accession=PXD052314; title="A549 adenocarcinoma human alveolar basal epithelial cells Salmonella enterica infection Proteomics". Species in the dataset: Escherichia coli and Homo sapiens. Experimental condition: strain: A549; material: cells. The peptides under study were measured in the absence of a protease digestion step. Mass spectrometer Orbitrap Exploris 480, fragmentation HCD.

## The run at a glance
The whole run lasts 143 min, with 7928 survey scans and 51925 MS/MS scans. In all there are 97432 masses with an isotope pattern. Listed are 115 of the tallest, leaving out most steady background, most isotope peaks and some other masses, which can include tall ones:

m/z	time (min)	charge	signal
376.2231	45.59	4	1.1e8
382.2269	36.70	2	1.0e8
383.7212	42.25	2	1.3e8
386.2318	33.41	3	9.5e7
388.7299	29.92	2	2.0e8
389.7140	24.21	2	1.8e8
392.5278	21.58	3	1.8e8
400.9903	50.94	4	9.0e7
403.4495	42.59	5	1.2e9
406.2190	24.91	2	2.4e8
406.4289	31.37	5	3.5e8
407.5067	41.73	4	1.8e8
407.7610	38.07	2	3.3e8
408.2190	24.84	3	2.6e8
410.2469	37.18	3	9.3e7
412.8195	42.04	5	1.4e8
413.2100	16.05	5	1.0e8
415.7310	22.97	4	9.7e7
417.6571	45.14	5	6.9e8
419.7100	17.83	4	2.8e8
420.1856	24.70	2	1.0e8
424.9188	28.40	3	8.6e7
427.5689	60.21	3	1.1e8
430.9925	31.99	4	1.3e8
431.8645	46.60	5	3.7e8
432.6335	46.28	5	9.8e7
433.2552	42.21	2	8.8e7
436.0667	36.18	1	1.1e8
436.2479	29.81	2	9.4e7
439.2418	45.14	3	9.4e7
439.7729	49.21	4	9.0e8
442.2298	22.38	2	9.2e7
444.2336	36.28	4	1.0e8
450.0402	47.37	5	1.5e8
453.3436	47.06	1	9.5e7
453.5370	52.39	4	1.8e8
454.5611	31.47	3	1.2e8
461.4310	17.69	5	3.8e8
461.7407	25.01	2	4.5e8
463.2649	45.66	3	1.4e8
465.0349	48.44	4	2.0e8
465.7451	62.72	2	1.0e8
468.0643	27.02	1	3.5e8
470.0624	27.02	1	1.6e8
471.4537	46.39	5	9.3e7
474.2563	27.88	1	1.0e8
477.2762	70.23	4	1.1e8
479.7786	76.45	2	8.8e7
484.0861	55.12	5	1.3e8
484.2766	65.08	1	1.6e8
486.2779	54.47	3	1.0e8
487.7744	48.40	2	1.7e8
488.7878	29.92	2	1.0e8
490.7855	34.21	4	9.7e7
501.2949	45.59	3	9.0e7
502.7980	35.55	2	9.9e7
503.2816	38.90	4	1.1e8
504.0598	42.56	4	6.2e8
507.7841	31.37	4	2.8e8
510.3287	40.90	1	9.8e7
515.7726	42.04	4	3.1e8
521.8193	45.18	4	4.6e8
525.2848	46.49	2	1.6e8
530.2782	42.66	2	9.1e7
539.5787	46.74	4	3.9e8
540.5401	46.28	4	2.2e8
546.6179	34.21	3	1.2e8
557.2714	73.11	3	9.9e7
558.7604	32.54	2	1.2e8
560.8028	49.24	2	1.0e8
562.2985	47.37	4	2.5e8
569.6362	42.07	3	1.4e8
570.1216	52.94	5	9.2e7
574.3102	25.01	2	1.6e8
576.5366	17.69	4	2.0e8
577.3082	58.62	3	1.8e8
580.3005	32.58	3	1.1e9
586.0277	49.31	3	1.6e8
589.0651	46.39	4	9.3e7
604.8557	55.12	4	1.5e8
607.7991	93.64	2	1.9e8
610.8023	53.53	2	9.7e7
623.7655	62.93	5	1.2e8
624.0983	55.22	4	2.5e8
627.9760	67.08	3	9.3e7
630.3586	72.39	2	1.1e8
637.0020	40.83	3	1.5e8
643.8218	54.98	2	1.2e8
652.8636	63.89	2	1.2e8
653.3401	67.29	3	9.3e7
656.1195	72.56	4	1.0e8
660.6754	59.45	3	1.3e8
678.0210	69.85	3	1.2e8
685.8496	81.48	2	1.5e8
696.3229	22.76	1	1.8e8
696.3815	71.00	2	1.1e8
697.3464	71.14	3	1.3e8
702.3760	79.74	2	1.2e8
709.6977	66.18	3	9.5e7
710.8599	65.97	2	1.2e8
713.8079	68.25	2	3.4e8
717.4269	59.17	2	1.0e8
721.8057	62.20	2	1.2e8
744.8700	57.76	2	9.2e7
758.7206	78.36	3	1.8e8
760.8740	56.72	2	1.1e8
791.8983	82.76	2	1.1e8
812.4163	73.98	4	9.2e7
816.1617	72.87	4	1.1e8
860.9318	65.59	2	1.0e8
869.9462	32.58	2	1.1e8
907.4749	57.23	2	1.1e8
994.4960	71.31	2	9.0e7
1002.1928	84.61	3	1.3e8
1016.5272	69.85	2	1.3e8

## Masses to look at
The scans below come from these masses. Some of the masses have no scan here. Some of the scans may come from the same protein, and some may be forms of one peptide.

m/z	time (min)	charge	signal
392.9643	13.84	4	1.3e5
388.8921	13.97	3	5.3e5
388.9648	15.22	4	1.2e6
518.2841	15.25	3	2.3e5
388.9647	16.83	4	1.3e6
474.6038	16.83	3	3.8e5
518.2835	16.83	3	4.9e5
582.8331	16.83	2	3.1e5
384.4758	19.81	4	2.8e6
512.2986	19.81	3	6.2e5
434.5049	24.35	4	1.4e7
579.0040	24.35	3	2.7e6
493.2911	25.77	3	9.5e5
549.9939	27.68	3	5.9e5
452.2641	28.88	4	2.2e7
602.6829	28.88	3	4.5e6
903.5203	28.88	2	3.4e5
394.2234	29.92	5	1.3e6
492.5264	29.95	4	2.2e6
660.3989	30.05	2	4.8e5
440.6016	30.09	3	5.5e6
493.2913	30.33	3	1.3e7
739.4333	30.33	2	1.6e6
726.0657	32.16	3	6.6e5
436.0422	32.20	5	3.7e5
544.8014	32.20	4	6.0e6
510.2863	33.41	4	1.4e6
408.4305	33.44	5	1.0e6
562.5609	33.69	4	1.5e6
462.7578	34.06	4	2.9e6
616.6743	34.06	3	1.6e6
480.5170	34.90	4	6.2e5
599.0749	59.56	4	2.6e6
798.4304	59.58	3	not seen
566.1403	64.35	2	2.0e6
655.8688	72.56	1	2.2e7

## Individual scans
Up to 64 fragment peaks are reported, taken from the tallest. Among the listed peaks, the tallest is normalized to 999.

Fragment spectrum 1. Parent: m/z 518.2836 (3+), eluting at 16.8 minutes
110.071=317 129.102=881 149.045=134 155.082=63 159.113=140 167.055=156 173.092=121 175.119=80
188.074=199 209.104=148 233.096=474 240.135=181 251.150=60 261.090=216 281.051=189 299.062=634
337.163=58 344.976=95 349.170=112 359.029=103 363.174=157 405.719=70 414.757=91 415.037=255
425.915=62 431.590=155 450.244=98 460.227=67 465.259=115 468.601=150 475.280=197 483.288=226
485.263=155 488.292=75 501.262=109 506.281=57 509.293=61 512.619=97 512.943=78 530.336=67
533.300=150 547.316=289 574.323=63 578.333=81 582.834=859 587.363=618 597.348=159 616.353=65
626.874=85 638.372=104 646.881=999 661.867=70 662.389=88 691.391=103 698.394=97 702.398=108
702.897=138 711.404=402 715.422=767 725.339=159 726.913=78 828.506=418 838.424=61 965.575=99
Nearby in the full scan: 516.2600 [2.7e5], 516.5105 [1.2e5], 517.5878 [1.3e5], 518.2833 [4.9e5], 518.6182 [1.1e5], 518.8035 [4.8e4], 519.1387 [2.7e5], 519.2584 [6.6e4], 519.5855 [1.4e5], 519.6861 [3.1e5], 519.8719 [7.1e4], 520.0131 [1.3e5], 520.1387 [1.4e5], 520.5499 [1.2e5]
Fragment ions: 530.336 = y5+ | 587.363 = y6+ | 715.422 = y7+ | 828.506 = y8+ | 414.757 = y8++ | 483.288 = y9++ | 547.316 = y11++ | 582.834 = y12++ | 646.881 = y13++ | 431.590 = y13+++ | 711.404 = y14++ | 261.090 = b2+ | 460.227 = b4+ | 725.339 = b7+ | 363.174 = b7++ | 838.424 = b8+ | 698.394 = y7-NH3+ | 574.323 = y12-NH3++ | 638.372 = y13-NH3++ | 702.398 = y14-H2O++ | 233.096 = a2+ | 209.104 = internal AH | 251.150 = internal HL | 337.163 = internal AGAH | 450.244 = internal AHLQ | 110.071 = imm. H | 702.897 = y14-H2O++ isotope
Candidate sequences:
  MEKAGAHLQGGAKRV | confident
From: Glyceraldehyde-3-phosphate dehydrogenase (GAPDH, P04406)

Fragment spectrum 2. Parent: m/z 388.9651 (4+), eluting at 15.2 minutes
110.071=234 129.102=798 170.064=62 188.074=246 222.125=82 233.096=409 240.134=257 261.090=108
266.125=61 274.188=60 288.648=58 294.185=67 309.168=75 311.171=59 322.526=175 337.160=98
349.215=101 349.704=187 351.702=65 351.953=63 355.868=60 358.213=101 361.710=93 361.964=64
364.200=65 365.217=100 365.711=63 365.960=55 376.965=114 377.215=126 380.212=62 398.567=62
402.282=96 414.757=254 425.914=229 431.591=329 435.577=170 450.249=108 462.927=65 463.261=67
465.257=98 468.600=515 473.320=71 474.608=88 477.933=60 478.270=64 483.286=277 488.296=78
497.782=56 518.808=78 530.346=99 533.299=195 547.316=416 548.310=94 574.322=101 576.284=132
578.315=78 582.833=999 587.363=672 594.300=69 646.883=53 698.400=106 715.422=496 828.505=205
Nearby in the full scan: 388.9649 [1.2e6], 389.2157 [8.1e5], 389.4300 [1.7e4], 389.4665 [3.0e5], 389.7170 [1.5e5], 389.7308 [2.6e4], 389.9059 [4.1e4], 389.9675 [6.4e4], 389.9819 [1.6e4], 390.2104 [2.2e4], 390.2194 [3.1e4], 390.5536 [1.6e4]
Same neutral mass as scan 1, at another charge, but 2 min earlier. Recurring here: that scan's y7+, y8+, y8++, y9++, y11++, y12++, y13++ and y13+++.
Fragment ions: 274.188 = y2+ | 402.282 = y3+ | 473.320 = y4+ | 530.346 = y5+ | 587.363 = y6+ | 294.185 = y6++ | 715.422 = y7+ | 358.213 = y7++ | 828.505 = y8+ | 414.757 = y8++ | 483.286 = y9++ | 322.526 = y9+++ | 518.808 = y10++ | 547.316 = y11++ | 365.217 = y11+++ | 582.833 = y12++ | 646.883 = y13++ | 431.591 = y13+++ | 474.608 = y14+++ | 261.090 = b2+ | 576.284 = b12++ | 698.400 = y7-NH3+ | 349.704 = y7-NH3++ | 574.322 = y12-NH3++ | 233.096 = a2+ | 266.125 = internal GAH | 337.160 = internal AGAH | 450.249 = internal AHLQ | 110.071 = imm. H
Candidate sequences:
  MEKAGAHLQGGAKRV | confident
From: Glyceraldehyde-3-phosphate dehydrogenase (GAPDH, P04406)

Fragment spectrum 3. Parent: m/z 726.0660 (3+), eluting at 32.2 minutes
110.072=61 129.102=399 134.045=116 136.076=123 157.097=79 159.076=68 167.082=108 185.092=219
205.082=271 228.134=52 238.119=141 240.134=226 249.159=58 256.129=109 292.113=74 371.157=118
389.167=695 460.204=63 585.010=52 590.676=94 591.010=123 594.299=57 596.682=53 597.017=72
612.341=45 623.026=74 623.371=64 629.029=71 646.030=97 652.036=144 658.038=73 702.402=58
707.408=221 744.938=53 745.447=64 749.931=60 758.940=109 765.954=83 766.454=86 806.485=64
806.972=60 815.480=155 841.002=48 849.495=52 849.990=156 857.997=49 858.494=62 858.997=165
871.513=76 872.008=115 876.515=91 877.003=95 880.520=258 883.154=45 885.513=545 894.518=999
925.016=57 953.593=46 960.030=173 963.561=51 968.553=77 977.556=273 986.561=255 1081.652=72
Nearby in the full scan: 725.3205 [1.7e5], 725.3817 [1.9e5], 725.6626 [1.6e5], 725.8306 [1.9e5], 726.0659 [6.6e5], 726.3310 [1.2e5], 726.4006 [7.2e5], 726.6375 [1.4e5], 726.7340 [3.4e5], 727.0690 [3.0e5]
Fragment ions: 134.045 = y1+ | 205.082 = y2+ | 292.113 = y3+ | 389.167 = y4+ | 460.204 = y5+ | 960.030 = y20++ | 594.299 = b6+ | 702.402 = b14++ | 758.940 = b15++ | 815.480 = b16++ | 858.997 = b17++ | 894.518 = b18++ | 986.561 = b20++ | 371.157 = y4-H2O+ | 240.134 = b2-H2O+ | 185.092 = b4-NH3++ | 749.931 = b15-H2O++ | 806.972 = b16-NH3++ | 849.990 = b17-H2O++ | 885.513 = b18-H2O++ | 977.556 = b20-H2O++ | 159.076 = internal SA | 238.119 = internal SAP-H2O | 256.129 = internal SAP | 110.072 = imm. H
Candidate sequences:
  EKAGAHLQGGAKRVIISAPSAD | probable
From: Glyceraldehyde-3-phosphate dehydrogenase (GAPDH, P04406)

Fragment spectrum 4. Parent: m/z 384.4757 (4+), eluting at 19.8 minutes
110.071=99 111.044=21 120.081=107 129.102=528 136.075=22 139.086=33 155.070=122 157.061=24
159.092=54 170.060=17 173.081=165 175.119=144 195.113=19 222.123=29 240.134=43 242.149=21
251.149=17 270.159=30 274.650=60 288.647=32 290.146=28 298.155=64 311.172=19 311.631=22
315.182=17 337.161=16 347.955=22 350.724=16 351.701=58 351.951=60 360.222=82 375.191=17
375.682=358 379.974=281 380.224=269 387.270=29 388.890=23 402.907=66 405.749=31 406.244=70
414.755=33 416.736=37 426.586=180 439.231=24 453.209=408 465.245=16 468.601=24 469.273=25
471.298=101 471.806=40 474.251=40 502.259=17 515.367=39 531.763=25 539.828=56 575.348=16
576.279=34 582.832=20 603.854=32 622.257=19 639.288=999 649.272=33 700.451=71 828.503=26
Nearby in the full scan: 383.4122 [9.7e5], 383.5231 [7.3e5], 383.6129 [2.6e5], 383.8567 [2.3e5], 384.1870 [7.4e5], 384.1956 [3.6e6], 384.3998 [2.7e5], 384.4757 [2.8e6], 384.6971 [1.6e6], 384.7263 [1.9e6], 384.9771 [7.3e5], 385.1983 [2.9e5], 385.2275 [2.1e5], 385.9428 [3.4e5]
Fragment ions: 387.270 = y3+ | 515.367 = y4+ | 700.451 = y7+ | 350.724 = y7++ | 828.503 = y8+ | 414.755 = y8++ | 471.298 = y9++ | 539.828 = y10++ | 360.222 = y10+++ | 575.348 = y11++ | 603.854 = y12++ | 402.907 = y12+++ | 426.586 = y13+++ | 298.155 = b9+++ | 468.601 = b14+++ | 406.244 = y8-NH3++ | 240.134 = b2-H2O+ | 311.172 = b3-H2O+ | 439.231 = b5-H2O+ | 576.279 = b6-H2O+ | 288.647 = b6-H2O++ | 502.259 = b11-NH3++ | 379.974 = precursor-H2O++++ | 380.224 = precursor-NH3++++ | 337.161 = internal AGAH | 110.071 = imm. H
Candidate sequences:
  EKAGAHLQGGAKRVI | confident
From: Glyceraldehyde-3-phosphate dehydrogenase (GAPDH, P04406)

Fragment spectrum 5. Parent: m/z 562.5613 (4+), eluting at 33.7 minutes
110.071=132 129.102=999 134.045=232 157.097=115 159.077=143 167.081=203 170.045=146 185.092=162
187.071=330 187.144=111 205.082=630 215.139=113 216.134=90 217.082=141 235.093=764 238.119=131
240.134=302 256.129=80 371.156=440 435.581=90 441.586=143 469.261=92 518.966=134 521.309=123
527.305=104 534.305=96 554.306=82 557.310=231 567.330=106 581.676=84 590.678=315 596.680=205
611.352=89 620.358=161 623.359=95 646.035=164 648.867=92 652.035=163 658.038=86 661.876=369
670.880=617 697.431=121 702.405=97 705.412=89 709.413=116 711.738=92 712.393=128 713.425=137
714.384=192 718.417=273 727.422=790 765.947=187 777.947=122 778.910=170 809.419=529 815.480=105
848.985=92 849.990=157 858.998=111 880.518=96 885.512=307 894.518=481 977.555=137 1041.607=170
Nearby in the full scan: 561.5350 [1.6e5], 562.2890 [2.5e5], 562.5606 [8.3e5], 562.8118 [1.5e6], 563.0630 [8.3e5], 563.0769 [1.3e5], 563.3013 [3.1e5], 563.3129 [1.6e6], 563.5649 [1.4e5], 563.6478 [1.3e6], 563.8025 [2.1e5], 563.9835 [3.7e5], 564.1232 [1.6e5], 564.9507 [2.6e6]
Relative to scan 3, the neutral mass is about 71.04 Da heavier. Shared peaks include scan 3's b14++, b16++, b17++ and b18++. Moved by the same mass: that scan's y1+ to 205.082 (y2+ here).
Fragment ions: 205.082 = y2+ | 435.581 = b13+++ | 702.405 = b14++ | 815.480 = b16++ | 858.998 = b17++ | 894.518 = b18++ | 596.680 = b18+++ | 658.038 = b20+++ | 187.071 = y2-H2O+ | 240.134 = b2-H2O+ | 185.092 = b4-NH3++ | 849.990 = b17-H2O++ | 885.512 = b18-H2O++ | 977.555 = b20-H2O++ | 238.119 = internal SAP-H2O | 256.129 = internal SAP | 371.156 = internal PSAD | 110.071 = imm. H
Candidate sequences:
  EKAGAHLQGGAKRVIISAPSADA | probable
From: Glyceraldehyde-3-phosphate dehydrogenase (GAPDH, P04406)

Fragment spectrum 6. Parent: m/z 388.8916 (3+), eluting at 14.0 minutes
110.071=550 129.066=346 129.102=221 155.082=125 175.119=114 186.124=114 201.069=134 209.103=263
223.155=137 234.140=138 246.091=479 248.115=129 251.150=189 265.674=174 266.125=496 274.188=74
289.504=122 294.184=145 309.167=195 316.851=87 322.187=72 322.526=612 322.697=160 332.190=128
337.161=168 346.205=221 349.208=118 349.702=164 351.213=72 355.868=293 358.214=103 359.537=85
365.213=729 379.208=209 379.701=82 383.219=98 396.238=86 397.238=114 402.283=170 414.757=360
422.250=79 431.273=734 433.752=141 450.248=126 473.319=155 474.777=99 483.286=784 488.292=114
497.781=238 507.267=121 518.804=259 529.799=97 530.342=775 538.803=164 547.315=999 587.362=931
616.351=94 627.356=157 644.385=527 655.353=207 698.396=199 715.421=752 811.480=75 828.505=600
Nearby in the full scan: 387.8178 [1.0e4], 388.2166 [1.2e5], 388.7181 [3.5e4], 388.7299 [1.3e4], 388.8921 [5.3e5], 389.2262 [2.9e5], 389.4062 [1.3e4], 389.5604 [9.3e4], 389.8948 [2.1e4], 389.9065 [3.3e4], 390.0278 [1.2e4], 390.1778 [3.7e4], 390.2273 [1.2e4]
Compared with scan 1, this peptide measures about 388.18 Da lighter. Recurring here: that scan's y5+, y6+, y7+, y8+, y8++, y9++ and y11++. Moved by the same mass: that scan's b7+ to 337.161 (b4+ here), b8+ to 450.248 (b5+ here).
Fragment ions: 274.188 = y2+ | 402.283 = y3+ | 473.319 = y4+ | 530.342 = y5+ | 265.674 = y5++ | 587.362 = y6+ | 294.184 = y6++ | 715.421 = y7+ | 358.214 = y7++ | 828.505 = y8+ | 414.757 = y8++ | 483.286 = y9++ | 322.526 = y9+++ | 518.804 = y10++ | 346.205 = y10+++ | 547.315 = y11++ | 365.213 = y11+++ | 129.066 = b2+ | 337.161 = b4+ | 450.248 = b5+ | 698.396 = y7-NH3+ | 349.702 = y7-NH3++ | 811.480 = y8-NH3+ | 474.777 = y9-NH3++ | 538.803 = y11-NH3++ | 309.167 = a4+ | 422.250 = a5+ | 383.219 = precursor-NH3+++ | 209.103 = internal AH | 223.155 = internal HL-CO | 251.150 = internal HL | 266.125 = internal GAH | 322.187 = internal AHL | 379.208 = internal HLQ | 110.071 = imm. H
Candidate sequences:
  AGAHLQGGAKRV | confident
From: Glyceraldehyde-3-phosphate dehydrogenase (GAPDH, P04406)

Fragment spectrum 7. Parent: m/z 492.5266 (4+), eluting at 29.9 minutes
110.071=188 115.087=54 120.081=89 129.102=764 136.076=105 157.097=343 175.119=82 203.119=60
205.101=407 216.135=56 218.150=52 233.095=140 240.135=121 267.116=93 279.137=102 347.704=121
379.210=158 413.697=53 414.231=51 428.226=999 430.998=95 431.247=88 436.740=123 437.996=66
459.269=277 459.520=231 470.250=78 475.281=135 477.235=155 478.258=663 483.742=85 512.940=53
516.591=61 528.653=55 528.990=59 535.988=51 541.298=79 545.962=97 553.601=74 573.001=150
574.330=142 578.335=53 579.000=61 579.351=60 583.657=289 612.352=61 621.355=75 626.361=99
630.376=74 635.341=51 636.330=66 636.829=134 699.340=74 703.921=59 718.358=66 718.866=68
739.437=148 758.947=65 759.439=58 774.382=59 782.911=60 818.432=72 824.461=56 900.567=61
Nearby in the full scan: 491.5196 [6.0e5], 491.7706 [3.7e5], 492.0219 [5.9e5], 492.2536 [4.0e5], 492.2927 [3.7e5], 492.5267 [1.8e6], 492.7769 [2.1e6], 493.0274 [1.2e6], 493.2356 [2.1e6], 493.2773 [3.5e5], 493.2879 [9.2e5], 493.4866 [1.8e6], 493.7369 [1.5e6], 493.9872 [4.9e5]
Fragment ions: 900.567 = y9+ | 703.921 = y14++ | 739.437 = y15++ | 535.988 = y16+++ | 579.000 = y17+++ | 233.095 = b2+ | 413.697 = b8++ | 512.940 = b15+++ | 818.432 = b16++ | 545.962 = b16+++ | 583.657 = b17+++ | 621.355 = b18+++ | 205.101 = a2+ | 379.210 = internal HLQ | 110.071 = imm. H
Candidate sequences:
  TMEKAGAHLQGGAKRVIIS | confident
From: Glyceraldehyde-3-phosphate dehydrogenase (GAPDH, P04406)

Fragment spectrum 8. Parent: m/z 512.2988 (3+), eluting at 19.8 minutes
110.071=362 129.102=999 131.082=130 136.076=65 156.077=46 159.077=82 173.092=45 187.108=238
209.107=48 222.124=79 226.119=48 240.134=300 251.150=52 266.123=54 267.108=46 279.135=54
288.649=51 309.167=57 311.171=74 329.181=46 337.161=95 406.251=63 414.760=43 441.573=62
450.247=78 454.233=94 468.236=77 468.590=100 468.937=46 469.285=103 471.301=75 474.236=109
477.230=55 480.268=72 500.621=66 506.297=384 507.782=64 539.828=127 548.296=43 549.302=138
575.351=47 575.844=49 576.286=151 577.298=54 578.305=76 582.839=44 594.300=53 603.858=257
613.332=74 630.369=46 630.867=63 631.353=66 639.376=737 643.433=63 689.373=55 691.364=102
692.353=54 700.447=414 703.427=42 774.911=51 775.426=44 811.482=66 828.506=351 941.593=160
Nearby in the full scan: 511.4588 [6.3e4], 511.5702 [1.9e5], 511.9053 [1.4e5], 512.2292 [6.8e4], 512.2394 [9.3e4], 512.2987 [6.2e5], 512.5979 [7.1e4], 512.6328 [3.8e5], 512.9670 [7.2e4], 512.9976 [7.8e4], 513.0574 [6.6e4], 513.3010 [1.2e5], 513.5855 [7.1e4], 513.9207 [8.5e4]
Same neutral mass as scan 4, in a different charge state and at about the same time. Shared peaks include scan 4's y7+, y8+, y8++, y9++, y10++, y11++ and y12++.
Fragment ions: 643.433 = y6+ | 700.447 = y7+ | 828.506 = y8+ | 414.760 = y8++ | 941.593 = y9+ | 471.301 = y9++ | 539.828 = y10++ | 575.351 = y11++ | 603.858 = y12++ | 639.376 = y13++ | 703.427 = y14++ | 469.285 = y14+++ | 329.181 = b3+ | 594.300 = b6+ | 811.482 = y8-NH3+ | 406.251 = y8-NH3++ | 630.867 = y13-NH3++ | 240.134 = b2-H2O+ | 311.171 = b3-H2O+ | 576.286 = b6-H2O+ | 288.649 = b6-H2O++ | 689.373 = b7-H2O+ | 506.297 = precursor-H2O+++ | 251.150 = internal HL | 266.123 = internal GAH | 337.161 = internal AGAH | 450.247 = internal AHLQ | 110.071 = imm. H
Candidate sequences:
  EKAGAHLQGGAKRVI | confident
From: Glyceraldehyde-3-phosphate dehydrogenase (GAPDH, P04406)

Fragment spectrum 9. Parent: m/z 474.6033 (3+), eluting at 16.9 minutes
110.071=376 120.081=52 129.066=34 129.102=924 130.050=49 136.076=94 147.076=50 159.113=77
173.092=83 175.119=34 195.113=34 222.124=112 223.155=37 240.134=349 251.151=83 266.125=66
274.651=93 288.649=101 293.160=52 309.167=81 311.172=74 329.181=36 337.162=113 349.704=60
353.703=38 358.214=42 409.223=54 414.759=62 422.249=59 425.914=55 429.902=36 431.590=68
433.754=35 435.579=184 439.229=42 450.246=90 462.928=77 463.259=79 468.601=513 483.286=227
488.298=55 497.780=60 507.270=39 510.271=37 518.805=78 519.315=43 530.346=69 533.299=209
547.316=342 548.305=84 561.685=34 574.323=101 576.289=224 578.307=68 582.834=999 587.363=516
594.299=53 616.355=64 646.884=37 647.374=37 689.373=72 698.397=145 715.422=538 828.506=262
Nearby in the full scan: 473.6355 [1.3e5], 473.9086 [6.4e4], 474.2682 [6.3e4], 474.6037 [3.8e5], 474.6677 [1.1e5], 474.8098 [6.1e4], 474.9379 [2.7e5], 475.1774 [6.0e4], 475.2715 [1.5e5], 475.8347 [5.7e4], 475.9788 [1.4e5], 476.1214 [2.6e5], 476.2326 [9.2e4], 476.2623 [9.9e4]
Relative to scan 4, the neutral mass is about 113.09 Da lighter. Shifted by that mass, divided by the ion's charge: scan 4's y7+ to 587.363 (y6+ here), y8+ to 715.422 (y7+ here), y8++ to 358.214 (y7++ here), y9++ to 414.759 (y8++ here), y10++ to 483.286 (y9++ here).
Fragment ions: 530.346 = y5+ | 587.363 = y6+ | 715.422 = y7+ | 358.214 = y7++ | 828.506 = y8+ | 414.759 = y8++ | 483.286 = y9++ | 518.805 = y10++ | 547.316 = y11++ | 582.834 = y12++ | 646.884 = y13++ | 431.590 = y13+++ | 329.181 = b3+ | 594.299 = b6+ | 698.397 = y7-NH3+ | 349.704 = y7-NH3++ | 574.323 = y12-NH3++ | 240.134 = b2-H2O+ | 311.172 = b3-H2O+ | 439.229 = b5-H2O+ | 576.289 = b6-H2O+ | 288.649 = b6-H2O++ | 689.373 = b7-H2O+ | 409.223 = b8-H2O++ | 468.601 = precursor-H2O+++ | 129.066 = internal AG | 223.155 = internal HL-CO | 251.151 = internal HL | 266.125 = internal GAH | 337.162 = internal AGAH | 450.246 = internal AHLQ | 110.071 = imm. H
Candidate sequences:
  EKAGAHLQGGAKRV | confident
From: Glyceraldehyde-3-phosphate dehydrogenase (GAPDH, P04406)

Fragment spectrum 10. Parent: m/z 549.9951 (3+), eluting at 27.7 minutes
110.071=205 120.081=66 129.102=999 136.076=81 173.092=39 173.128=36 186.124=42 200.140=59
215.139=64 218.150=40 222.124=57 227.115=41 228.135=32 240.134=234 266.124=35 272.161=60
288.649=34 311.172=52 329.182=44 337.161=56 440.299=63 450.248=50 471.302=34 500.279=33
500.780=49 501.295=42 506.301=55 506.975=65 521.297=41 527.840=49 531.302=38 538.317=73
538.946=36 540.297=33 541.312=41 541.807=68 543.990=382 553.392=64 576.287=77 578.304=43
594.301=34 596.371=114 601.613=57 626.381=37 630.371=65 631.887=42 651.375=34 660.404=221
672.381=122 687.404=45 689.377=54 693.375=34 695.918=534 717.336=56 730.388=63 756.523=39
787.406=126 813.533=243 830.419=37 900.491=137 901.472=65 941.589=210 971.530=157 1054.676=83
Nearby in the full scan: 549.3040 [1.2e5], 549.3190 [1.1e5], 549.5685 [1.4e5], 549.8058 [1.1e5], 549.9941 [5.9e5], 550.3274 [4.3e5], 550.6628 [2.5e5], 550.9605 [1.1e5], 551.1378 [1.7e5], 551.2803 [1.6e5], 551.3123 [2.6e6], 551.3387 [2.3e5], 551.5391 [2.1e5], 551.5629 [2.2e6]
Against scan 8, this peptide measures about 113.09 Da heavier. The peaks in common include scan 8's b3+ and b6+. Shifted by that mass, divided by the ion's charge: scan 8's y6+ to 756.523 (y7+ here), y7+ to 813.533 (y8+ here), y8+ to 941.589 (y9+ here), y8++ to 471.302 (y9++ here), y9+ to 1054.676 (y10+ here).
Fragment ions: 756.523 = y7+ | 813.533 = y8+ | 941.589 = y9+ | 471.302 = y9++ | 1054.676 = y10+ | 527.840 = y10++ | 596.371 = y11++ | 631.887 = y12++ | 660.404 = y13++ | 695.918 = y14++ | 329.182 = b3+ | 594.301 = b6+ | 687.404 = y14-NH3++ | 240.134 = b2-H2O+ | 311.172 = b3-H2O+ | 576.287 = b6-H2O+ | 288.649 = b6-H2O++ | 689.377 = b7-H2O+ | 543.990 = precursor-H2O+++ | 200.140 = internal KA | 266.124 = internal GAH | 337.161 = internal AGAH | 450.248 = internal AHLQ | 110.071 = imm. H
Candidate sequences:
  EKAGAHLQGGAKRVII | confident
From: Glyceraldehyde-3-phosphate dehydrogenase (GAPDH, P04406)

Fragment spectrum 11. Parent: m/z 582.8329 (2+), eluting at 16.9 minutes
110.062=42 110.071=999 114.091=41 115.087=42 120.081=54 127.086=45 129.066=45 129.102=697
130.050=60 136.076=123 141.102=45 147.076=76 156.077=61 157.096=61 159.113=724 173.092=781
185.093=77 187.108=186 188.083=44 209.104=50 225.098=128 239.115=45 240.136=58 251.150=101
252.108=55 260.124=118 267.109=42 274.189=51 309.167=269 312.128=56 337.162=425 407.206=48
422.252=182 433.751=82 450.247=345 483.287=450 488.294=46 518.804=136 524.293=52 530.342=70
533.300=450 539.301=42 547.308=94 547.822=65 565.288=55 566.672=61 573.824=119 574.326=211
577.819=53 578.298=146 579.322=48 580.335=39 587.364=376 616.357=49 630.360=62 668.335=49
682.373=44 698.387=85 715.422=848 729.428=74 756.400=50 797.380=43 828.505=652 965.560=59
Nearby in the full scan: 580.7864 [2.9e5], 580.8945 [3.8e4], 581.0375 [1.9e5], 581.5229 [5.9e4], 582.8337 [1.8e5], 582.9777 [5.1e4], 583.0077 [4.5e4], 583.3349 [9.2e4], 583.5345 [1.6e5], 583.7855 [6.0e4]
The same neutral mass as scan 6, at another charge, but 3 min later. Shared peaks include scan 6's y2+, y5+, y6+, y7+, y8+, y9++, y10++ and y11++.
Fragment ions: 274.189 = y2+ | 530.342 = y5+ | 587.364 = y6+ | 715.422 = y7+ | 828.505 = y8+ | 965.560 = y9+ | 483.287 = y9++ | 518.804 = y10++ | 547.308 = y11++ | 129.066 = b2+ | 337.162 = b4+ | 450.247 = b5+ | 578.298 = b6+ | 524.293 = b11++ | 698.387 = y7-NH3+ | 309.167 = b7-H2O++ | 422.252 = a5+ | 573.824 = precursor-H2O++ | 574.326 = precursor-NH3++ | 209.104 = internal AH | 251.150 = internal HL | 110.071 = imm. H
Candidate sequences:
  AGAHLQGGAKRV | confident
From: Glyceraldehyde-3-phosphate dehydrogenase (GAPDH, P04406)

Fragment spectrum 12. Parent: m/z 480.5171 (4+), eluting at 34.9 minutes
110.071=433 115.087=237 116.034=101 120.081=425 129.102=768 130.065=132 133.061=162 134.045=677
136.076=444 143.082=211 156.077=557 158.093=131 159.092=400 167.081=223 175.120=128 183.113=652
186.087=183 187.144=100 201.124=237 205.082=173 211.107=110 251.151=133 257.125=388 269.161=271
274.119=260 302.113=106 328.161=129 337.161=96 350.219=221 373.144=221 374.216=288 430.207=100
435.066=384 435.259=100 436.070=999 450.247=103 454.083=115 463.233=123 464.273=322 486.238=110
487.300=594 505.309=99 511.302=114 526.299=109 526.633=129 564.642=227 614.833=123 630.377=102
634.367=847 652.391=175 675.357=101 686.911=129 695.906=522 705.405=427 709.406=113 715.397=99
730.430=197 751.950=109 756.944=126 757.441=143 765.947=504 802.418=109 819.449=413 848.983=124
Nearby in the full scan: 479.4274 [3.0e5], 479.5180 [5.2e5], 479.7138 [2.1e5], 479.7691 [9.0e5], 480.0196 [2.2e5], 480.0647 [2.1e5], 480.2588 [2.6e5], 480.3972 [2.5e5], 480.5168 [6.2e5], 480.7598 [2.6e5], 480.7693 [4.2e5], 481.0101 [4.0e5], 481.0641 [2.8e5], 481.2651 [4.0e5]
Compared with scan 3, the neutral mass is about 257.14 Da lighter. Recurring here: scan 3's y1+ and y2+. Shifted by that mass, divided by the ion's charge: that scan's b6+ to 337.161 (b4+ here), b15++ to 630.377 (b13++ here), b16++ to 686.911 (b14++ here), b17++ to 730.430 (b15++ here), b18++ to 765.947 (b16++ here).
Fragment ions: 134.045 = y1+ | 205.082 = y2+ | 337.161 = b4+ | 450.247 = b5+ | 630.377 = b13++ | 686.911 = b14++ | 730.430 = b15++ | 765.947 = b16++ | 116.034 = y1-H2O+ | 756.944 = b16-H2O++ | 757.441 = b16-NH3++ | 848.983 = b18-H2O++ | 110.071 = imm. H
Candidate sequences:
  AGAHLQGGAKRVIISAPSAD | probable
From: Glyceraldehyde-3-phosphate dehydrogenase (GAPDH, P04406)

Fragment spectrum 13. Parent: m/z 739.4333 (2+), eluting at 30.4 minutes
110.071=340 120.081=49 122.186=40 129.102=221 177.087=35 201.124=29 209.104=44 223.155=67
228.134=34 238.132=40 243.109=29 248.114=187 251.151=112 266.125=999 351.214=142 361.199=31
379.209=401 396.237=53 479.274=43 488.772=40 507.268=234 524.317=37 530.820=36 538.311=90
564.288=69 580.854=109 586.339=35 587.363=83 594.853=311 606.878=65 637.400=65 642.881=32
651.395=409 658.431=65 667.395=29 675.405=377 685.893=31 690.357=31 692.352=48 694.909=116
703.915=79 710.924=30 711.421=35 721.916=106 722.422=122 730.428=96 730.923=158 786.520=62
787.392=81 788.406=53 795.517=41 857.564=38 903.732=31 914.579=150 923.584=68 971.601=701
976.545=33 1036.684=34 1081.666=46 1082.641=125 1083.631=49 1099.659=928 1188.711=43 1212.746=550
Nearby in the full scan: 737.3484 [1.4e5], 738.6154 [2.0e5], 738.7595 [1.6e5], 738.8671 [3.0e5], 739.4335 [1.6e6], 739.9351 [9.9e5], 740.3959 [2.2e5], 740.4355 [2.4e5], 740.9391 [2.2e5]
Fragment ions: 177.087 = y2+ | 658.431 = y6+ | 786.520 = y7+ | 857.564 = y8+ | 914.579 = y9+ | 971.601 = y10+ | 1099.659 = y11+ | 1212.746 = y12+ | 606.878 = y12++ | 675.405 = y13++ | 710.924 = y14++ | 266.125 = b3+ | 379.209 = b4+ | 507.268 = b5+ | 564.288 = b6+ | 692.352 = b8+ | 976.545 = b10+ | 488.772 = b10++ | 538.311 = b11++ | 594.853 = b12++ | 651.395 = b13++ | 694.909 = b14++ | 1082.641 = y11-NH3+ | 248.114 = b3-H2O+ | 361.199 = b4-H2O+ | 586.339 = b12-NH3++ | 642.881 = b13-NH3++ | 238.132 = a3+ | 351.214 = a4+ | 479.274 = a5+ | 730.428 = precursor-H2O++ | 730.923 = precursor-NH3++ | 201.124 = internal IS | 209.104 = internal AH | 223.155 = internal HL-CO | 243.109 = internal QGG | 251.151 = internal HL | 110.071 = imm. H | 711.421 = y14++ isotope
Candidate sequences:
  GAHLQGGAKRVIISA | confident
From: Glyceraldehyde-3-phosphate dehydrogenase (GAPDH, P04406)

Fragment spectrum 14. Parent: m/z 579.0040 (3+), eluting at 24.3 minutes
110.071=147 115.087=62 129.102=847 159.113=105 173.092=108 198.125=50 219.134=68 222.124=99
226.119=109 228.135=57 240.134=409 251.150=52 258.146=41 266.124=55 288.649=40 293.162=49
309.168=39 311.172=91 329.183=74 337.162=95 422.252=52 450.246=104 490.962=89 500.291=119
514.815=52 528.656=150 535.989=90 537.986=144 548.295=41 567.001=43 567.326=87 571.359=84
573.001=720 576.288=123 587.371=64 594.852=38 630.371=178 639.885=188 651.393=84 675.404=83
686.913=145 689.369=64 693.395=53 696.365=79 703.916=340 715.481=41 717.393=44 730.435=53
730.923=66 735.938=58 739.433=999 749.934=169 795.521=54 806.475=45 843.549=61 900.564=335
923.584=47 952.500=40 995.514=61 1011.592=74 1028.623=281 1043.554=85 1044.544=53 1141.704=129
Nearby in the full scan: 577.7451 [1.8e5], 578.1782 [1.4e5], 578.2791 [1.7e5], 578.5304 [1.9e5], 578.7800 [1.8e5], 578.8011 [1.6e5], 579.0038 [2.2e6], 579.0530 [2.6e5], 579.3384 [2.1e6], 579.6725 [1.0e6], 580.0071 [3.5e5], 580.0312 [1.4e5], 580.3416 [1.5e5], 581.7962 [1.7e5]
Relative to scan 10, the neutral mass is about 87.03 Da heavier. The peaks in common include that scan's b3+. Shifted by that mass, divided by the ion's charge: scan 10's y7+ to 843.549 (y8+ here), y8+ to 900.564 (y9+ here), y9+ to 1028.623 (y10+ here), y9++ to 514.815 (y10++ here), y10+ to 1141.704 (y11+ here).
Fragment ions: 219.134 = y2+ | 715.481 = y6+ | 843.549 = y8+ | 900.564 = y9+ | 1028.623 = y10+ | 514.815 = y10++ | 1141.704 = y11+ | 571.359 = y11++ | 639.885 = y12++ | 675.404 = y13++ | 703.916 = y14++ | 739.433 = y15++ | 535.989 = y16+++ | 258.146 = b2+ | 329.183 = b3+ | 1011.592 = y10-NH3+ | 730.435 = y15-H2O++ | 730.923 = y15-NH3++ | 240.134 = b2-H2O+ | 311.172 = b3-H2O+ | 576.288 = b6-H2O+ | 288.649 = b6-H2O++ | 689.369 = b7-H2O+ | 693.395 = b14-H2O++ | 749.934 = b15-H2O++ | 806.475 = b16-H2O++ | 573.001 = precursor-H2O+++ | 251.150 = internal HL | 266.124 = internal GAH | 337.162 = internal AGAH | 450.246 = internal AHLQ | 110.071 = imm. H
Candidate sequences:
  EKAGAHLQGGAKRVIIS | confident
From: Glyceraldehyde-3-phosphate dehydrogenase (GAPDH, P04406)

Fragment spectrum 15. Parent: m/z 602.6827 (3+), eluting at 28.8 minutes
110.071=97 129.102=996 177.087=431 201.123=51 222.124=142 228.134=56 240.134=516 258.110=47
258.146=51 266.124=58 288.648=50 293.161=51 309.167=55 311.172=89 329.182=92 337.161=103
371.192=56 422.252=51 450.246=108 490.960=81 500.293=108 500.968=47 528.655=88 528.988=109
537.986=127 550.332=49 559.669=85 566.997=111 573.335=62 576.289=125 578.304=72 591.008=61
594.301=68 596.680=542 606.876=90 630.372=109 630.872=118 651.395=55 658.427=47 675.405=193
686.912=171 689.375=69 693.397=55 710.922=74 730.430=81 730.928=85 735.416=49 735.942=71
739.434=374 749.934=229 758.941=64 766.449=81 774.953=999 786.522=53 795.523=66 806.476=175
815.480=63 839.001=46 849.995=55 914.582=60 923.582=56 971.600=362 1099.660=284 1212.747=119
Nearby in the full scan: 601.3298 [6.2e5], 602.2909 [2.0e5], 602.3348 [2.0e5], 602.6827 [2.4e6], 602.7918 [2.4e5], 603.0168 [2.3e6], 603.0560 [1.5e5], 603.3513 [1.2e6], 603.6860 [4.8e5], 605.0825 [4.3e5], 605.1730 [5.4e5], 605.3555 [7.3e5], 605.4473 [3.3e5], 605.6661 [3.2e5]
Compared with scan 14, the neutral mass is about 71.04 Da heavier. The peaks in common include that scan's b2+ and b3+. Shifted by that mass, divided by the ion's charge: that scan's y6+ to 786.522 (y7+ here), y8+ to 914.582 (y9+ here), y9+ to 971.600 (y10+ here), y10+ to 1099.660 (y11+ here), y10++ to 550.332 (y11++ here).
Fragment ions: 177.087 = y2+ | 658.427 = y6+ | 786.522 = y7+ | 914.582 = y9+ | 971.600 = y10+ | 1099.660 = y11+ | 550.332 = y11++ | 1212.747 = y12+ | 606.876 = y12++ | 675.405 = y13++ | 710.922 = y14++ | 739.434 = y15++ | 774.953 = y16++ | 839.001 = y17++ | 559.669 = y17+++ | 258.146 = b2+ | 329.182 = b3+ | 594.301 = b6+ | 758.941 = b15++ | 815.480 = b16++ | 730.430 = y15-H2O++ | 730.928 = y15-NH3++ | 240.134 = b2-H2O+ | 311.172 = b3-H2O+ | 576.289 = b6-H2O+ | 288.648 = b6-H2O++ | 689.375 = b7-H2O+ | 693.397 = b14-H2O++ | 749.934 = b15-H2O++ | 806.476 = b16-H2O++ | 849.995 = b17-H2O++ | 596.680 = precursor-H2O+++ | 201.123 = internal IS | 266.124 = internal GAH | 337.161 = internal AGAH | 450.246 = internal AHLQ | 110.071 = imm. H
Candidate sequences:
  EKAGAHLQGGAKRVIISA | confident
From: Glyceraldehyde-3-phosphate dehydrogenase (GAPDH, P04406)

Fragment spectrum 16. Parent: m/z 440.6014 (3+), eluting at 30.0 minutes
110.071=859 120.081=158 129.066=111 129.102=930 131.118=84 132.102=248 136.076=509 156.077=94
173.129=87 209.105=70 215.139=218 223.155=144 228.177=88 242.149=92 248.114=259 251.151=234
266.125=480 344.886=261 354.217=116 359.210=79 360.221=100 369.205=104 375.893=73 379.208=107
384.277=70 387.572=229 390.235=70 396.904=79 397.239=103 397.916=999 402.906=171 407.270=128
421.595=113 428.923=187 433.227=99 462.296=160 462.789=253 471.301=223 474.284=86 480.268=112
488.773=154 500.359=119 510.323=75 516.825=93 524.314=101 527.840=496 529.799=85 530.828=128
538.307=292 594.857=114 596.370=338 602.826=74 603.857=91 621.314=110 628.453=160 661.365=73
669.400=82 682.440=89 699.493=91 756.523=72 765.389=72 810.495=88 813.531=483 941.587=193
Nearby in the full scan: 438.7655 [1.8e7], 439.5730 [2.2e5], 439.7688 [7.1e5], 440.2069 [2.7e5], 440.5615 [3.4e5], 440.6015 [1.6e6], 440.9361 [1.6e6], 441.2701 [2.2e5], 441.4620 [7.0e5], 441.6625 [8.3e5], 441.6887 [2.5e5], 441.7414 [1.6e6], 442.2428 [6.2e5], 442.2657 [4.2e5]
Compared with scan 13, the neutral mass is about 158.07 Da lighter. The peaks in common include scan 13's b3+, b4+, b10++, b11++ and b12++. Moved by the same mass: scan 13's y6+ to 500.359 (y4+ here), y7+ to 628.453 (y5+ here), y8+ to 699.493 (y6+ here), y9+ to 756.523 (y7+ here), y10+ to 813.531 (y8+ here).
Fragment ions: 132.102 = y1+ | 500.359 = y4+ | 628.453 = y5+ | 699.493 = y6+ | 756.523 = y7+ | 813.531 = y8+ | 407.270 = y8++ | 941.587 = y9+ | 471.301 = y9++ | 527.840 = y10++ | 596.370 = y11++ | 397.916 = y11+++ | 421.595 = y12+++ | 129.066 = b2+ | 266.125 = b3+ | 379.208 = b4+ | 621.314 = b7+ | 488.773 = b10++ | 538.307 = b11++ | 594.857 = b12++ | 462.789 = y9-NH3++ | 248.114 = b3-H2O+ | 480.268 = b10-NH3++ | 529.799 = b11-NH3++ | 209.105 = internal AH | 223.155 = internal HL-CO | 242.149 = internal LQ | 251.151 = internal HL | 110.071 = imm. H
Candidate sequences:
  GAHLQGGAKRVII | confident
From: Glyceraldehyde-3-phosphate dehydrogenase (GAPDH, P04406)

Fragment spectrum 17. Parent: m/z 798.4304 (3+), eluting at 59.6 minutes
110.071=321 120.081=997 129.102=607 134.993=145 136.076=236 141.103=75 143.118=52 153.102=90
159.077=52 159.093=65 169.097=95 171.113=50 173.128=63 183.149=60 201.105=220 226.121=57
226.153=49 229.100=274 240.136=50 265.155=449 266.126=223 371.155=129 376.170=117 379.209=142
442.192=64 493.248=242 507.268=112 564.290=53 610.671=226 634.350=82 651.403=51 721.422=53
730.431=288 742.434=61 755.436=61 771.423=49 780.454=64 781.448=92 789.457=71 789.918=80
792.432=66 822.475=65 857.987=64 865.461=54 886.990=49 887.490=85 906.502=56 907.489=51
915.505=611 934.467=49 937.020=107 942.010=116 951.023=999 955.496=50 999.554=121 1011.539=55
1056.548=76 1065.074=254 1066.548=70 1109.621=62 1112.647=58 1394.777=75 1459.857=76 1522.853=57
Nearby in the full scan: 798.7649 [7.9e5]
Compared with scan 13, this peptide measures about 915.42 Da heavier. Recurring here: scan 13's b3+, b4+, b5+, b6+ and b13++.
Fragment ions: 265.155 = y2+ | 493.248 = y4+ | 886.990 = y17++ | 266.126 = b3+ | 379.209 = b4+ | 507.268 = b5+ | 564.290 = b6+ | 651.403 = b13++ | 1459.857 = b15+ | 730.431 = b15++ | 822.475 = b17++ | 857.987 = b18++ | 915.505 = b19++ | 951.023 = b20++ | 999.554 = b21++ | 1065.074 = b22++ | 721.422 = b15-H2O++ | 906.502 = b19-H2O++ | 942.010 = b20-H2O++ | 1056.548 = b22-NH3++ | 792.432 = precursor-H2O+++ | 141.103 = internal AP-CO | 159.077 = internal SA | 169.097 = internal AP | 201.105 = internal PM-CO | 229.100 = internal PM | 371.155 = internal PSAD | 376.170 = internal PMF | 442.192 = internal PSADA | 110.071 = imm. H | 120.081 = imm. F | 887.490 = y17++ isotope
Candidate sequences:
  GAHLQGGAKRVIISAPSADAPMFV | confident
From: Glyceraldehyde-3-phosphate dehydrogenase (GAPDH, P04406)

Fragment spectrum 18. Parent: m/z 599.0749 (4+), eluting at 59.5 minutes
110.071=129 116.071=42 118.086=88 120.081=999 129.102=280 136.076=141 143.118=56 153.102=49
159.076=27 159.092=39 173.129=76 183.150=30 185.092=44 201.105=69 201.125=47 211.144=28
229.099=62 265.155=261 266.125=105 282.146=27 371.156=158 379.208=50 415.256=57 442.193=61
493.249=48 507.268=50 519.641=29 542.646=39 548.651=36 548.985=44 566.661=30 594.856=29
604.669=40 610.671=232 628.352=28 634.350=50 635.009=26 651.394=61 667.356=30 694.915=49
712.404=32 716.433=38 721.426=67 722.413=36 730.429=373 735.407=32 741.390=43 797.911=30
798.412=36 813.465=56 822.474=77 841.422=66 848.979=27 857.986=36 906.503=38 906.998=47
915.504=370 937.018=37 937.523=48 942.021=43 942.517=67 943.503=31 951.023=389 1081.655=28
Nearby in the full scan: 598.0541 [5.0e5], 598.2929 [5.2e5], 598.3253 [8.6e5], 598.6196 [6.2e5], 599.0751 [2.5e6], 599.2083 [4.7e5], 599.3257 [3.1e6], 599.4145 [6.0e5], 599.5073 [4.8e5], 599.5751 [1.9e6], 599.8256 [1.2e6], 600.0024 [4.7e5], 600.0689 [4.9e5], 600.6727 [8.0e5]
The same neutral mass as scan 17, in a different charge state and at about the same time. The peaks in common include scan 17's b13++, b15++, b17++, b18++, b19++, b20++, y2+ and y4+.
Fragment ions: 118.086 = y1+ | 265.155 = y2+ | 493.249 = y4+ | 266.125 = b3+ | 379.208 = b4+ | 507.268 = b5+ | 594.856 = b12++ | 651.394 = b13++ | 694.915 = b14++ | 730.429 = b15++ | 519.641 = b16+++ | 822.474 = b17++ | 548.651 = b17+++ | 857.986 = b18++ | 915.504 = b19++ | 610.671 = b19+++ | 951.023 = b20++ | 634.350 = b20+++ | 721.426 = b15-H2O++ | 813.465 = b17-H2O++ | 848.979 = b18-H2O++ | 906.503 = b19-H2O++ | 906.998 = b19-NH3++ | 942.021 = b20-H2O++ | 942.517 = b20-NH3++ | 159.076 = internal SA | 173.129 = internal IS-CO | 185.092 = internal PS | 201.105 = internal PM-CO | 201.125 = internal IS | 229.099 = internal PM | 371.156 = internal PSAD | 442.193 = internal PSADA | 110.071 = imm. H | 120.081 = imm. F | 548.985 = b17+++ isotope
Candidate sequences:
  GAHLQGGAKRVIISAPSADAPMFV | confident
From: Glyceraldehyde-3-phosphate dehydrogenase (GAPDH, P04406)

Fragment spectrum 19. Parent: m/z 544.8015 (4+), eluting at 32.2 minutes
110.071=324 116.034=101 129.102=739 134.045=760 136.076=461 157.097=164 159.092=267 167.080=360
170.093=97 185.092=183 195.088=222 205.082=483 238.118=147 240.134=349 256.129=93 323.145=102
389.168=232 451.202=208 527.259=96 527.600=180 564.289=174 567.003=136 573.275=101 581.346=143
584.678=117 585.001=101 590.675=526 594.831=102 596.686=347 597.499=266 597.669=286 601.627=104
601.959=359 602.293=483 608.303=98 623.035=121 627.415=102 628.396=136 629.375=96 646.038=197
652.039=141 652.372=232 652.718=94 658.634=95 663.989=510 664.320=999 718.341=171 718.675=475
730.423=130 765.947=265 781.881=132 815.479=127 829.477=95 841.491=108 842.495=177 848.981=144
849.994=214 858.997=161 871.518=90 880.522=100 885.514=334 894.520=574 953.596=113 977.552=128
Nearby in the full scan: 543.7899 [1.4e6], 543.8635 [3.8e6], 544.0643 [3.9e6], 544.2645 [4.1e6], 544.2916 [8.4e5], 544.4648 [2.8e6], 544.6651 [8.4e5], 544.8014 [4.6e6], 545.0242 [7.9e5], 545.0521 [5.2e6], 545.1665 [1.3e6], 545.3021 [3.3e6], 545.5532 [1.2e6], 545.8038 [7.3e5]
The same neutral mass as scan 3, at another charge and at about the same time. Recurring here: that scan's b16++, b17++, b18++, y1+, y2+ and y4+.
Fragment ions: 134.045 = y1+ | 205.082 = y2+ | 389.168 = y4+ | 597.669 = y18+++ | 815.479 = b16++ | 858.997 = b17++ | 894.520 = b18++ | 596.686 = b18+++ | 116.034 = y1-H2O+ | 240.134 = b2-H2O+ | 185.092 = b4-NH3++ | 849.994 = b17-H2O++ | 885.514 = b18-H2O++ | 977.552 = b20-H2O++ | 238.118 = internal SAP-H2O | 256.129 = internal SAP | 110.071 = imm. H
Candidate sequences:
  EKAGAHLQGGAKRVIISAPSAD | probable
From: Glyceraldehyde-3-phosphate dehydrogenase (GAPDH, P04406)

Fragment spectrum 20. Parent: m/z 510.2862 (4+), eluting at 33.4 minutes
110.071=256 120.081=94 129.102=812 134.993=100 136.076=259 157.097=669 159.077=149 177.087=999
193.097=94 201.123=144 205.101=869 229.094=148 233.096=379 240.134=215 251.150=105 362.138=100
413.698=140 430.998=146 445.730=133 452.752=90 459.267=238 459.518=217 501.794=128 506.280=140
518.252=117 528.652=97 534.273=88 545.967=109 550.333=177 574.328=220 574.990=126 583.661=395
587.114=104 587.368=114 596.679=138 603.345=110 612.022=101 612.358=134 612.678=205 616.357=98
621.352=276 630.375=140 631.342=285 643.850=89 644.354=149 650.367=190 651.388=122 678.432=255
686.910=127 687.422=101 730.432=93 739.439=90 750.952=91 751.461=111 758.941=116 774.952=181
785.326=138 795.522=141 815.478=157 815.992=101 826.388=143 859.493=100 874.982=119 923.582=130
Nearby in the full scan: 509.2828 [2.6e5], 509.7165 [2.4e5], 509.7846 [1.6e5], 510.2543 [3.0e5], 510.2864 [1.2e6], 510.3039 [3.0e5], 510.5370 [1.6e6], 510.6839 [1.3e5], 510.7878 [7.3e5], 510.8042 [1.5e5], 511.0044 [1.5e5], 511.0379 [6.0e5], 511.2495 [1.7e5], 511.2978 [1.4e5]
Against scan 7, the neutral mass is about 71.04 Da heavier. Shared peaks include scan 7's b2+, b8++, b16+++, b17+++ and b18+++. Moved by the same mass, divided by the ion's charge: that scan's y14++ to 739.439 (y15++ here), y15++ to 774.952 (y16++ here).
Fragment ions: 177.087 = y2+ | 550.333 = y11++ | 739.439 = y15++ | 774.952 = y16++ | 233.096 = b2+ | 362.138 = b3+ | 826.388 = b8+ | 413.698 = b8++ | 534.273 = b10++ | 545.967 = b16+++ | 874.982 = b17++ | 583.661 = b17+++ | 621.352 = b18+++ | 650.367 = b19+++ | 159.077 = y2-H2O+ | 730.432 = y15-H2O++ | 205.101 = a2+ | 110.071 = imm. H
Candidate sequences:
  TMEKAGAHLQGGAKRVIISA | confident
From: Glyceraldehyde-3-phosphate dehydrogenase (GAPDH, P04406)

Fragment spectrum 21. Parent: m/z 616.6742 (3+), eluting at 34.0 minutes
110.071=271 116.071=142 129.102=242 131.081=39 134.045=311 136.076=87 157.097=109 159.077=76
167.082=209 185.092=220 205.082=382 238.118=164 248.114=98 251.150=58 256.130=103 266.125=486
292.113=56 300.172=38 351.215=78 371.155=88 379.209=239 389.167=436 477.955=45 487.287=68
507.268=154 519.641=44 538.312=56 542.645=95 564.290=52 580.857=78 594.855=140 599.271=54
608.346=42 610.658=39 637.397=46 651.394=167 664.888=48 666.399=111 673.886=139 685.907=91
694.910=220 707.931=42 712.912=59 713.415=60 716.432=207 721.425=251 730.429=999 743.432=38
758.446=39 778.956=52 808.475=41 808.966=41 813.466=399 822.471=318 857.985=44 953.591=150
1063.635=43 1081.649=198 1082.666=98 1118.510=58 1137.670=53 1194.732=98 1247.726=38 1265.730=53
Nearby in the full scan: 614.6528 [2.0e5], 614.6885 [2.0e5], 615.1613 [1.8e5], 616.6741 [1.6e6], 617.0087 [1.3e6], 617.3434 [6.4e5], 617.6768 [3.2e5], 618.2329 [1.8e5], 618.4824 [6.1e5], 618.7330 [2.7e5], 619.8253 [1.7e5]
Relative to scan 12, this peptide measures about 71.04 Da lighter. Recurring here: scan 12's y1+ and y2+. Moved by the same mass, divided by the ion's charge: that scan's b4+ to 266.125 (b3+ here), b5+ to 379.209 (b4+ here), b13++ to 594.855 (b12++ here), b14++ to 651.394 (b13++ here), b15++ to 694.910 (b14++ here).
Fragment ions: 134.045 = y1+ | 205.082 = y2+ | 292.113 = y3+ | 389.167 = y4+ | 266.125 = b3+ | 379.209 = b4+ | 507.268 = b5+ | 564.290 = b6+ | 538.312 = b11++ | 594.855 = b12++ | 651.394 = b13++ | 694.910 = b14++ | 730.429 = b15++ | 778.956 = b16++ | 822.471 = b17++ | 857.985 = b18++ | 371.155 = y4-H2O+ | 248.114 = b3-H2O+ | 685.907 = b14-H2O++ | 721.425 = b15-H2O++ | 813.466 = b17-H2O++ | 351.215 = a4+ | 131.081 = internal SA-CO | 157.097 = internal PS-CO | 159.077 = internal SA | 167.082 = internal PS-H2O | 185.092 = internal PS | 238.118 = internal SAP-H2O | 251.150 = internal HL | 256.130 = internal SAP | 110.071 = imm. H
Candidate sequences:
  GAHLQGGAKRVIISAPSAD | confident
From: Glyceraldehyde-3-phosphate dehydrogenase (GAPDH, P04406)

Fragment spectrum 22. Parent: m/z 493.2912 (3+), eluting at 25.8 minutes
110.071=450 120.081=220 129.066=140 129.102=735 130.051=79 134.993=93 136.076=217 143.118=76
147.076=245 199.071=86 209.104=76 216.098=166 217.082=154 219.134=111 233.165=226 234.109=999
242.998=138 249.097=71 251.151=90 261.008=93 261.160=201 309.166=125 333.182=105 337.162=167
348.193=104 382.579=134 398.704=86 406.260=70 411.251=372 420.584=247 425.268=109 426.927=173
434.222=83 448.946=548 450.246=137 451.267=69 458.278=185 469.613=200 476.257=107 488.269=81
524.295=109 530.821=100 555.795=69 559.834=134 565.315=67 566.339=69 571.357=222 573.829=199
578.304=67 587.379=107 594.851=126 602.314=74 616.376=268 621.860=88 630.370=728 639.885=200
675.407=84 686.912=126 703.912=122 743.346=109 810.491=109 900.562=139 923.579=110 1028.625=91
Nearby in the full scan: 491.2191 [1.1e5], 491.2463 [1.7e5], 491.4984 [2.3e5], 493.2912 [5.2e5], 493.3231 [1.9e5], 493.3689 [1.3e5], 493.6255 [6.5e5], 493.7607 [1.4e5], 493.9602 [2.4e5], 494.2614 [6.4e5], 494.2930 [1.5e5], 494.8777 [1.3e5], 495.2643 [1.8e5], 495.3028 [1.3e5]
Compared with scan 14, the neutral mass is about 257.14 Da lighter. Recurring here: scan 14's y2+, y9+, y10+, y11++, y12++, y13++ and y14++.
Fragment ions: 219.134 = y2+ | 900.562 = y9+ | 1028.625 = y10+ | 571.357 = y11++ | 639.885 = y12++ | 426.927 = y12+++ | 675.407 = y13++ | 703.912 = y14++ | 469.613 = y14+++ | 129.066 = b2+ | 337.162 = b4+ | 450.246 = b5+ | 578.304 = b6+ | 524.295 = b11++ | 573.829 = b12++ | 630.370 = b13++ | 686.912 = b14++ | 565.315 = b12-NH3++ | 621.860 = b13-NH3++ | 309.166 = a4+ | 110.071 = imm. H
Candidate sequences:
  AGAHLQGGAKRVIIS | confident
From: Glyceraldehyde-3-phosphate dehydrogenase (GAPDH, P04406)

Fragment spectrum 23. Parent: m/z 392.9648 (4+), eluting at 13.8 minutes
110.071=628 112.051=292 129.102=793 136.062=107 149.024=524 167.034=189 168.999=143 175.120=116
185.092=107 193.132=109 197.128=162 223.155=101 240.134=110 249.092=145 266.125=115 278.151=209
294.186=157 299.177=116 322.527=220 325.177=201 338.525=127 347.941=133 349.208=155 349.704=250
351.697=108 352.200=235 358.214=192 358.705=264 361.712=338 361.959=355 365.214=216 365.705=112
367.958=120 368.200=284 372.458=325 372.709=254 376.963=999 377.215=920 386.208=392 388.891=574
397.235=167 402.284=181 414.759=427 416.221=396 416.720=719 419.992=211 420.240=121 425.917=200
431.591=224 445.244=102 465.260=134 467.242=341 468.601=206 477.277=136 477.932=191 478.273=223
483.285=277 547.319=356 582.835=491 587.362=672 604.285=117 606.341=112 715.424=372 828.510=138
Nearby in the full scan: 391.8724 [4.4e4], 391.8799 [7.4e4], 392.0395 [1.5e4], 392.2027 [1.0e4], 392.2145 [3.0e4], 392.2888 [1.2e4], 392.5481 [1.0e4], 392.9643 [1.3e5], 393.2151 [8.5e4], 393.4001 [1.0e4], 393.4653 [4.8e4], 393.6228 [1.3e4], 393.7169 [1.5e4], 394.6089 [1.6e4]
Compared with scan 2, this peptide measures about 16.00 Da heavier. Shared peaks include scan 2's y8+, y8++, y9++, y9+++, y11++, y11+++, y12++ and y13+++.
Fragment ions: 402.284 = y3+ | 587.362 = y6+ | 294.186 = y6++ | 715.424 = y7+ | 358.214 = y7++ | 828.510 = y8+ | 414.759 = y8++ | 483.285 = y9++ | 322.527 = y9+++ | 547.319 = y11++ | 365.214 = y11+++ | 582.835 = y12++ | 388.891 = y12+++ | 431.591 = y13+++ | 604.285 = b6+ | 193.132 = y3-NH3++ | 349.704 = y7-NH3++ | 249.092 = a2+ | 376.963 = precursor-CH4SO++++ | 266.125 = internal GAH | 110.071 = imm. H | 377.215 = precursor-CH4SO++++ isotope
Candidate sequences:
  M(ox)EKAGAHLQGGAKRV | confident
From: Glyceraldehyde-3-phosphate dehydrogenase (GAPDH, P04406)

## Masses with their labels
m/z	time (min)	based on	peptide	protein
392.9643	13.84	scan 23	M(ox)EKAGAHLQGGAKRV	GAPDH
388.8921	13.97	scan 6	AGAHLQGGAKRV	GAPDH
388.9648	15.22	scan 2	MEKAGAHLQGGAKRV	GAPDH
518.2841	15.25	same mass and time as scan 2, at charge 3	MEKAGAHLQGGAKRV	GAPDH
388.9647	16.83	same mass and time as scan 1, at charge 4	MEKAGAHLQGGAKRV	GAPDH
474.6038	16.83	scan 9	EKAGAHLQGGAKRV	GAPDH
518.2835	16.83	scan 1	MEKAGAHLQGGAKRV	GAPDH
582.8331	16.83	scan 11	AGAHLQGGAKRV	GAPDH
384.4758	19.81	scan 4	EKAGAHLQGGAKRVI	GAPDH
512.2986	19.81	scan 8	EKAGAHLQGGAKRVI	GAPDH
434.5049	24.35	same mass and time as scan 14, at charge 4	EKAGAHLQGGAKRVIIS	GAPDH
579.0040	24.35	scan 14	EKAGAHLQGGAKRVIIS	GAPDH
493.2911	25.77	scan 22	AGAHLQGGAKRVIIS	GAPDH
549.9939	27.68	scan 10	EKAGAHLQGGAKRVII	GAPDH
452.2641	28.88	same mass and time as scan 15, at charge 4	EKAGAHLQGGAKRVIISA	GAPDH
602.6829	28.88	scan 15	EKAGAHLQGGAKRVIISA	GAPDH
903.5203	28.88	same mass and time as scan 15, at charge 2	EKAGAHLQGGAKRVIISA	GAPDH
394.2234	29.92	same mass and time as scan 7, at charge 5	TMEKAGAHLQGGAKRVIIS	GAPDH
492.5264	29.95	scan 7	TMEKAGAHLQGGAKRVIIS	GAPDH
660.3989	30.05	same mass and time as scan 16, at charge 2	GAHLQGGAKRVII	GAPDH
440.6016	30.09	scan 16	GAHLQGGAKRVII	GAPDH
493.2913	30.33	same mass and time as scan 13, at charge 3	GAHLQGGAKRVIISA	GAPDH
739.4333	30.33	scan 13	GAHLQGGAKRVIISA	GAPDH
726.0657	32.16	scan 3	EKAGAHLQGGAKRVIISAPSAD	GAPDH
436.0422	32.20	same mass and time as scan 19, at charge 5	EKAGAHLQGGAKRVIISAPSAD	GAPDH
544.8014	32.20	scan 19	EKAGAHLQGGAKRVIISAPSAD	GAPDH
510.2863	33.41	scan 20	TMEKAGAHLQGGAKRVIISA	GAPDH
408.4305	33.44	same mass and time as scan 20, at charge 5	TMEKAGAHLQGGAKRVIISA	GAPDH
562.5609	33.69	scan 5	EKAGAHLQGGAKRVIISAPSADA	GAPDH
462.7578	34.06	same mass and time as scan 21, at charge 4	GAHLQGGAKRVIISAPSAD	GAPDH
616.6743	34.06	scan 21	GAHLQGGAKRVIISAPSAD	GAPDH
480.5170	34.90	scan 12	AGAHLQGGAKRVIISAPSAD	GAPDH
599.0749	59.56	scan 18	GAHLQGGAKRVIISAPSADAPMFV	GAPDH
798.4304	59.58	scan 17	GAHLQGGAKRVIISAPSADAPMFV	GAPDH
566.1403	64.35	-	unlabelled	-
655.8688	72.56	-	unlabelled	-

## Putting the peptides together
- Scans 1, 2, 3, 4, 5, 6, 7, 8, 9, 10, 11, 12, 13, 14, 15, 16, 17, 18, 19, 20, 21, 22 and 23: 17 peptides of Glyceraldehyde-3-phosphate dehydrogenase (GAPDH, P04406). These scans cover residues 104-132 of its 335 residues.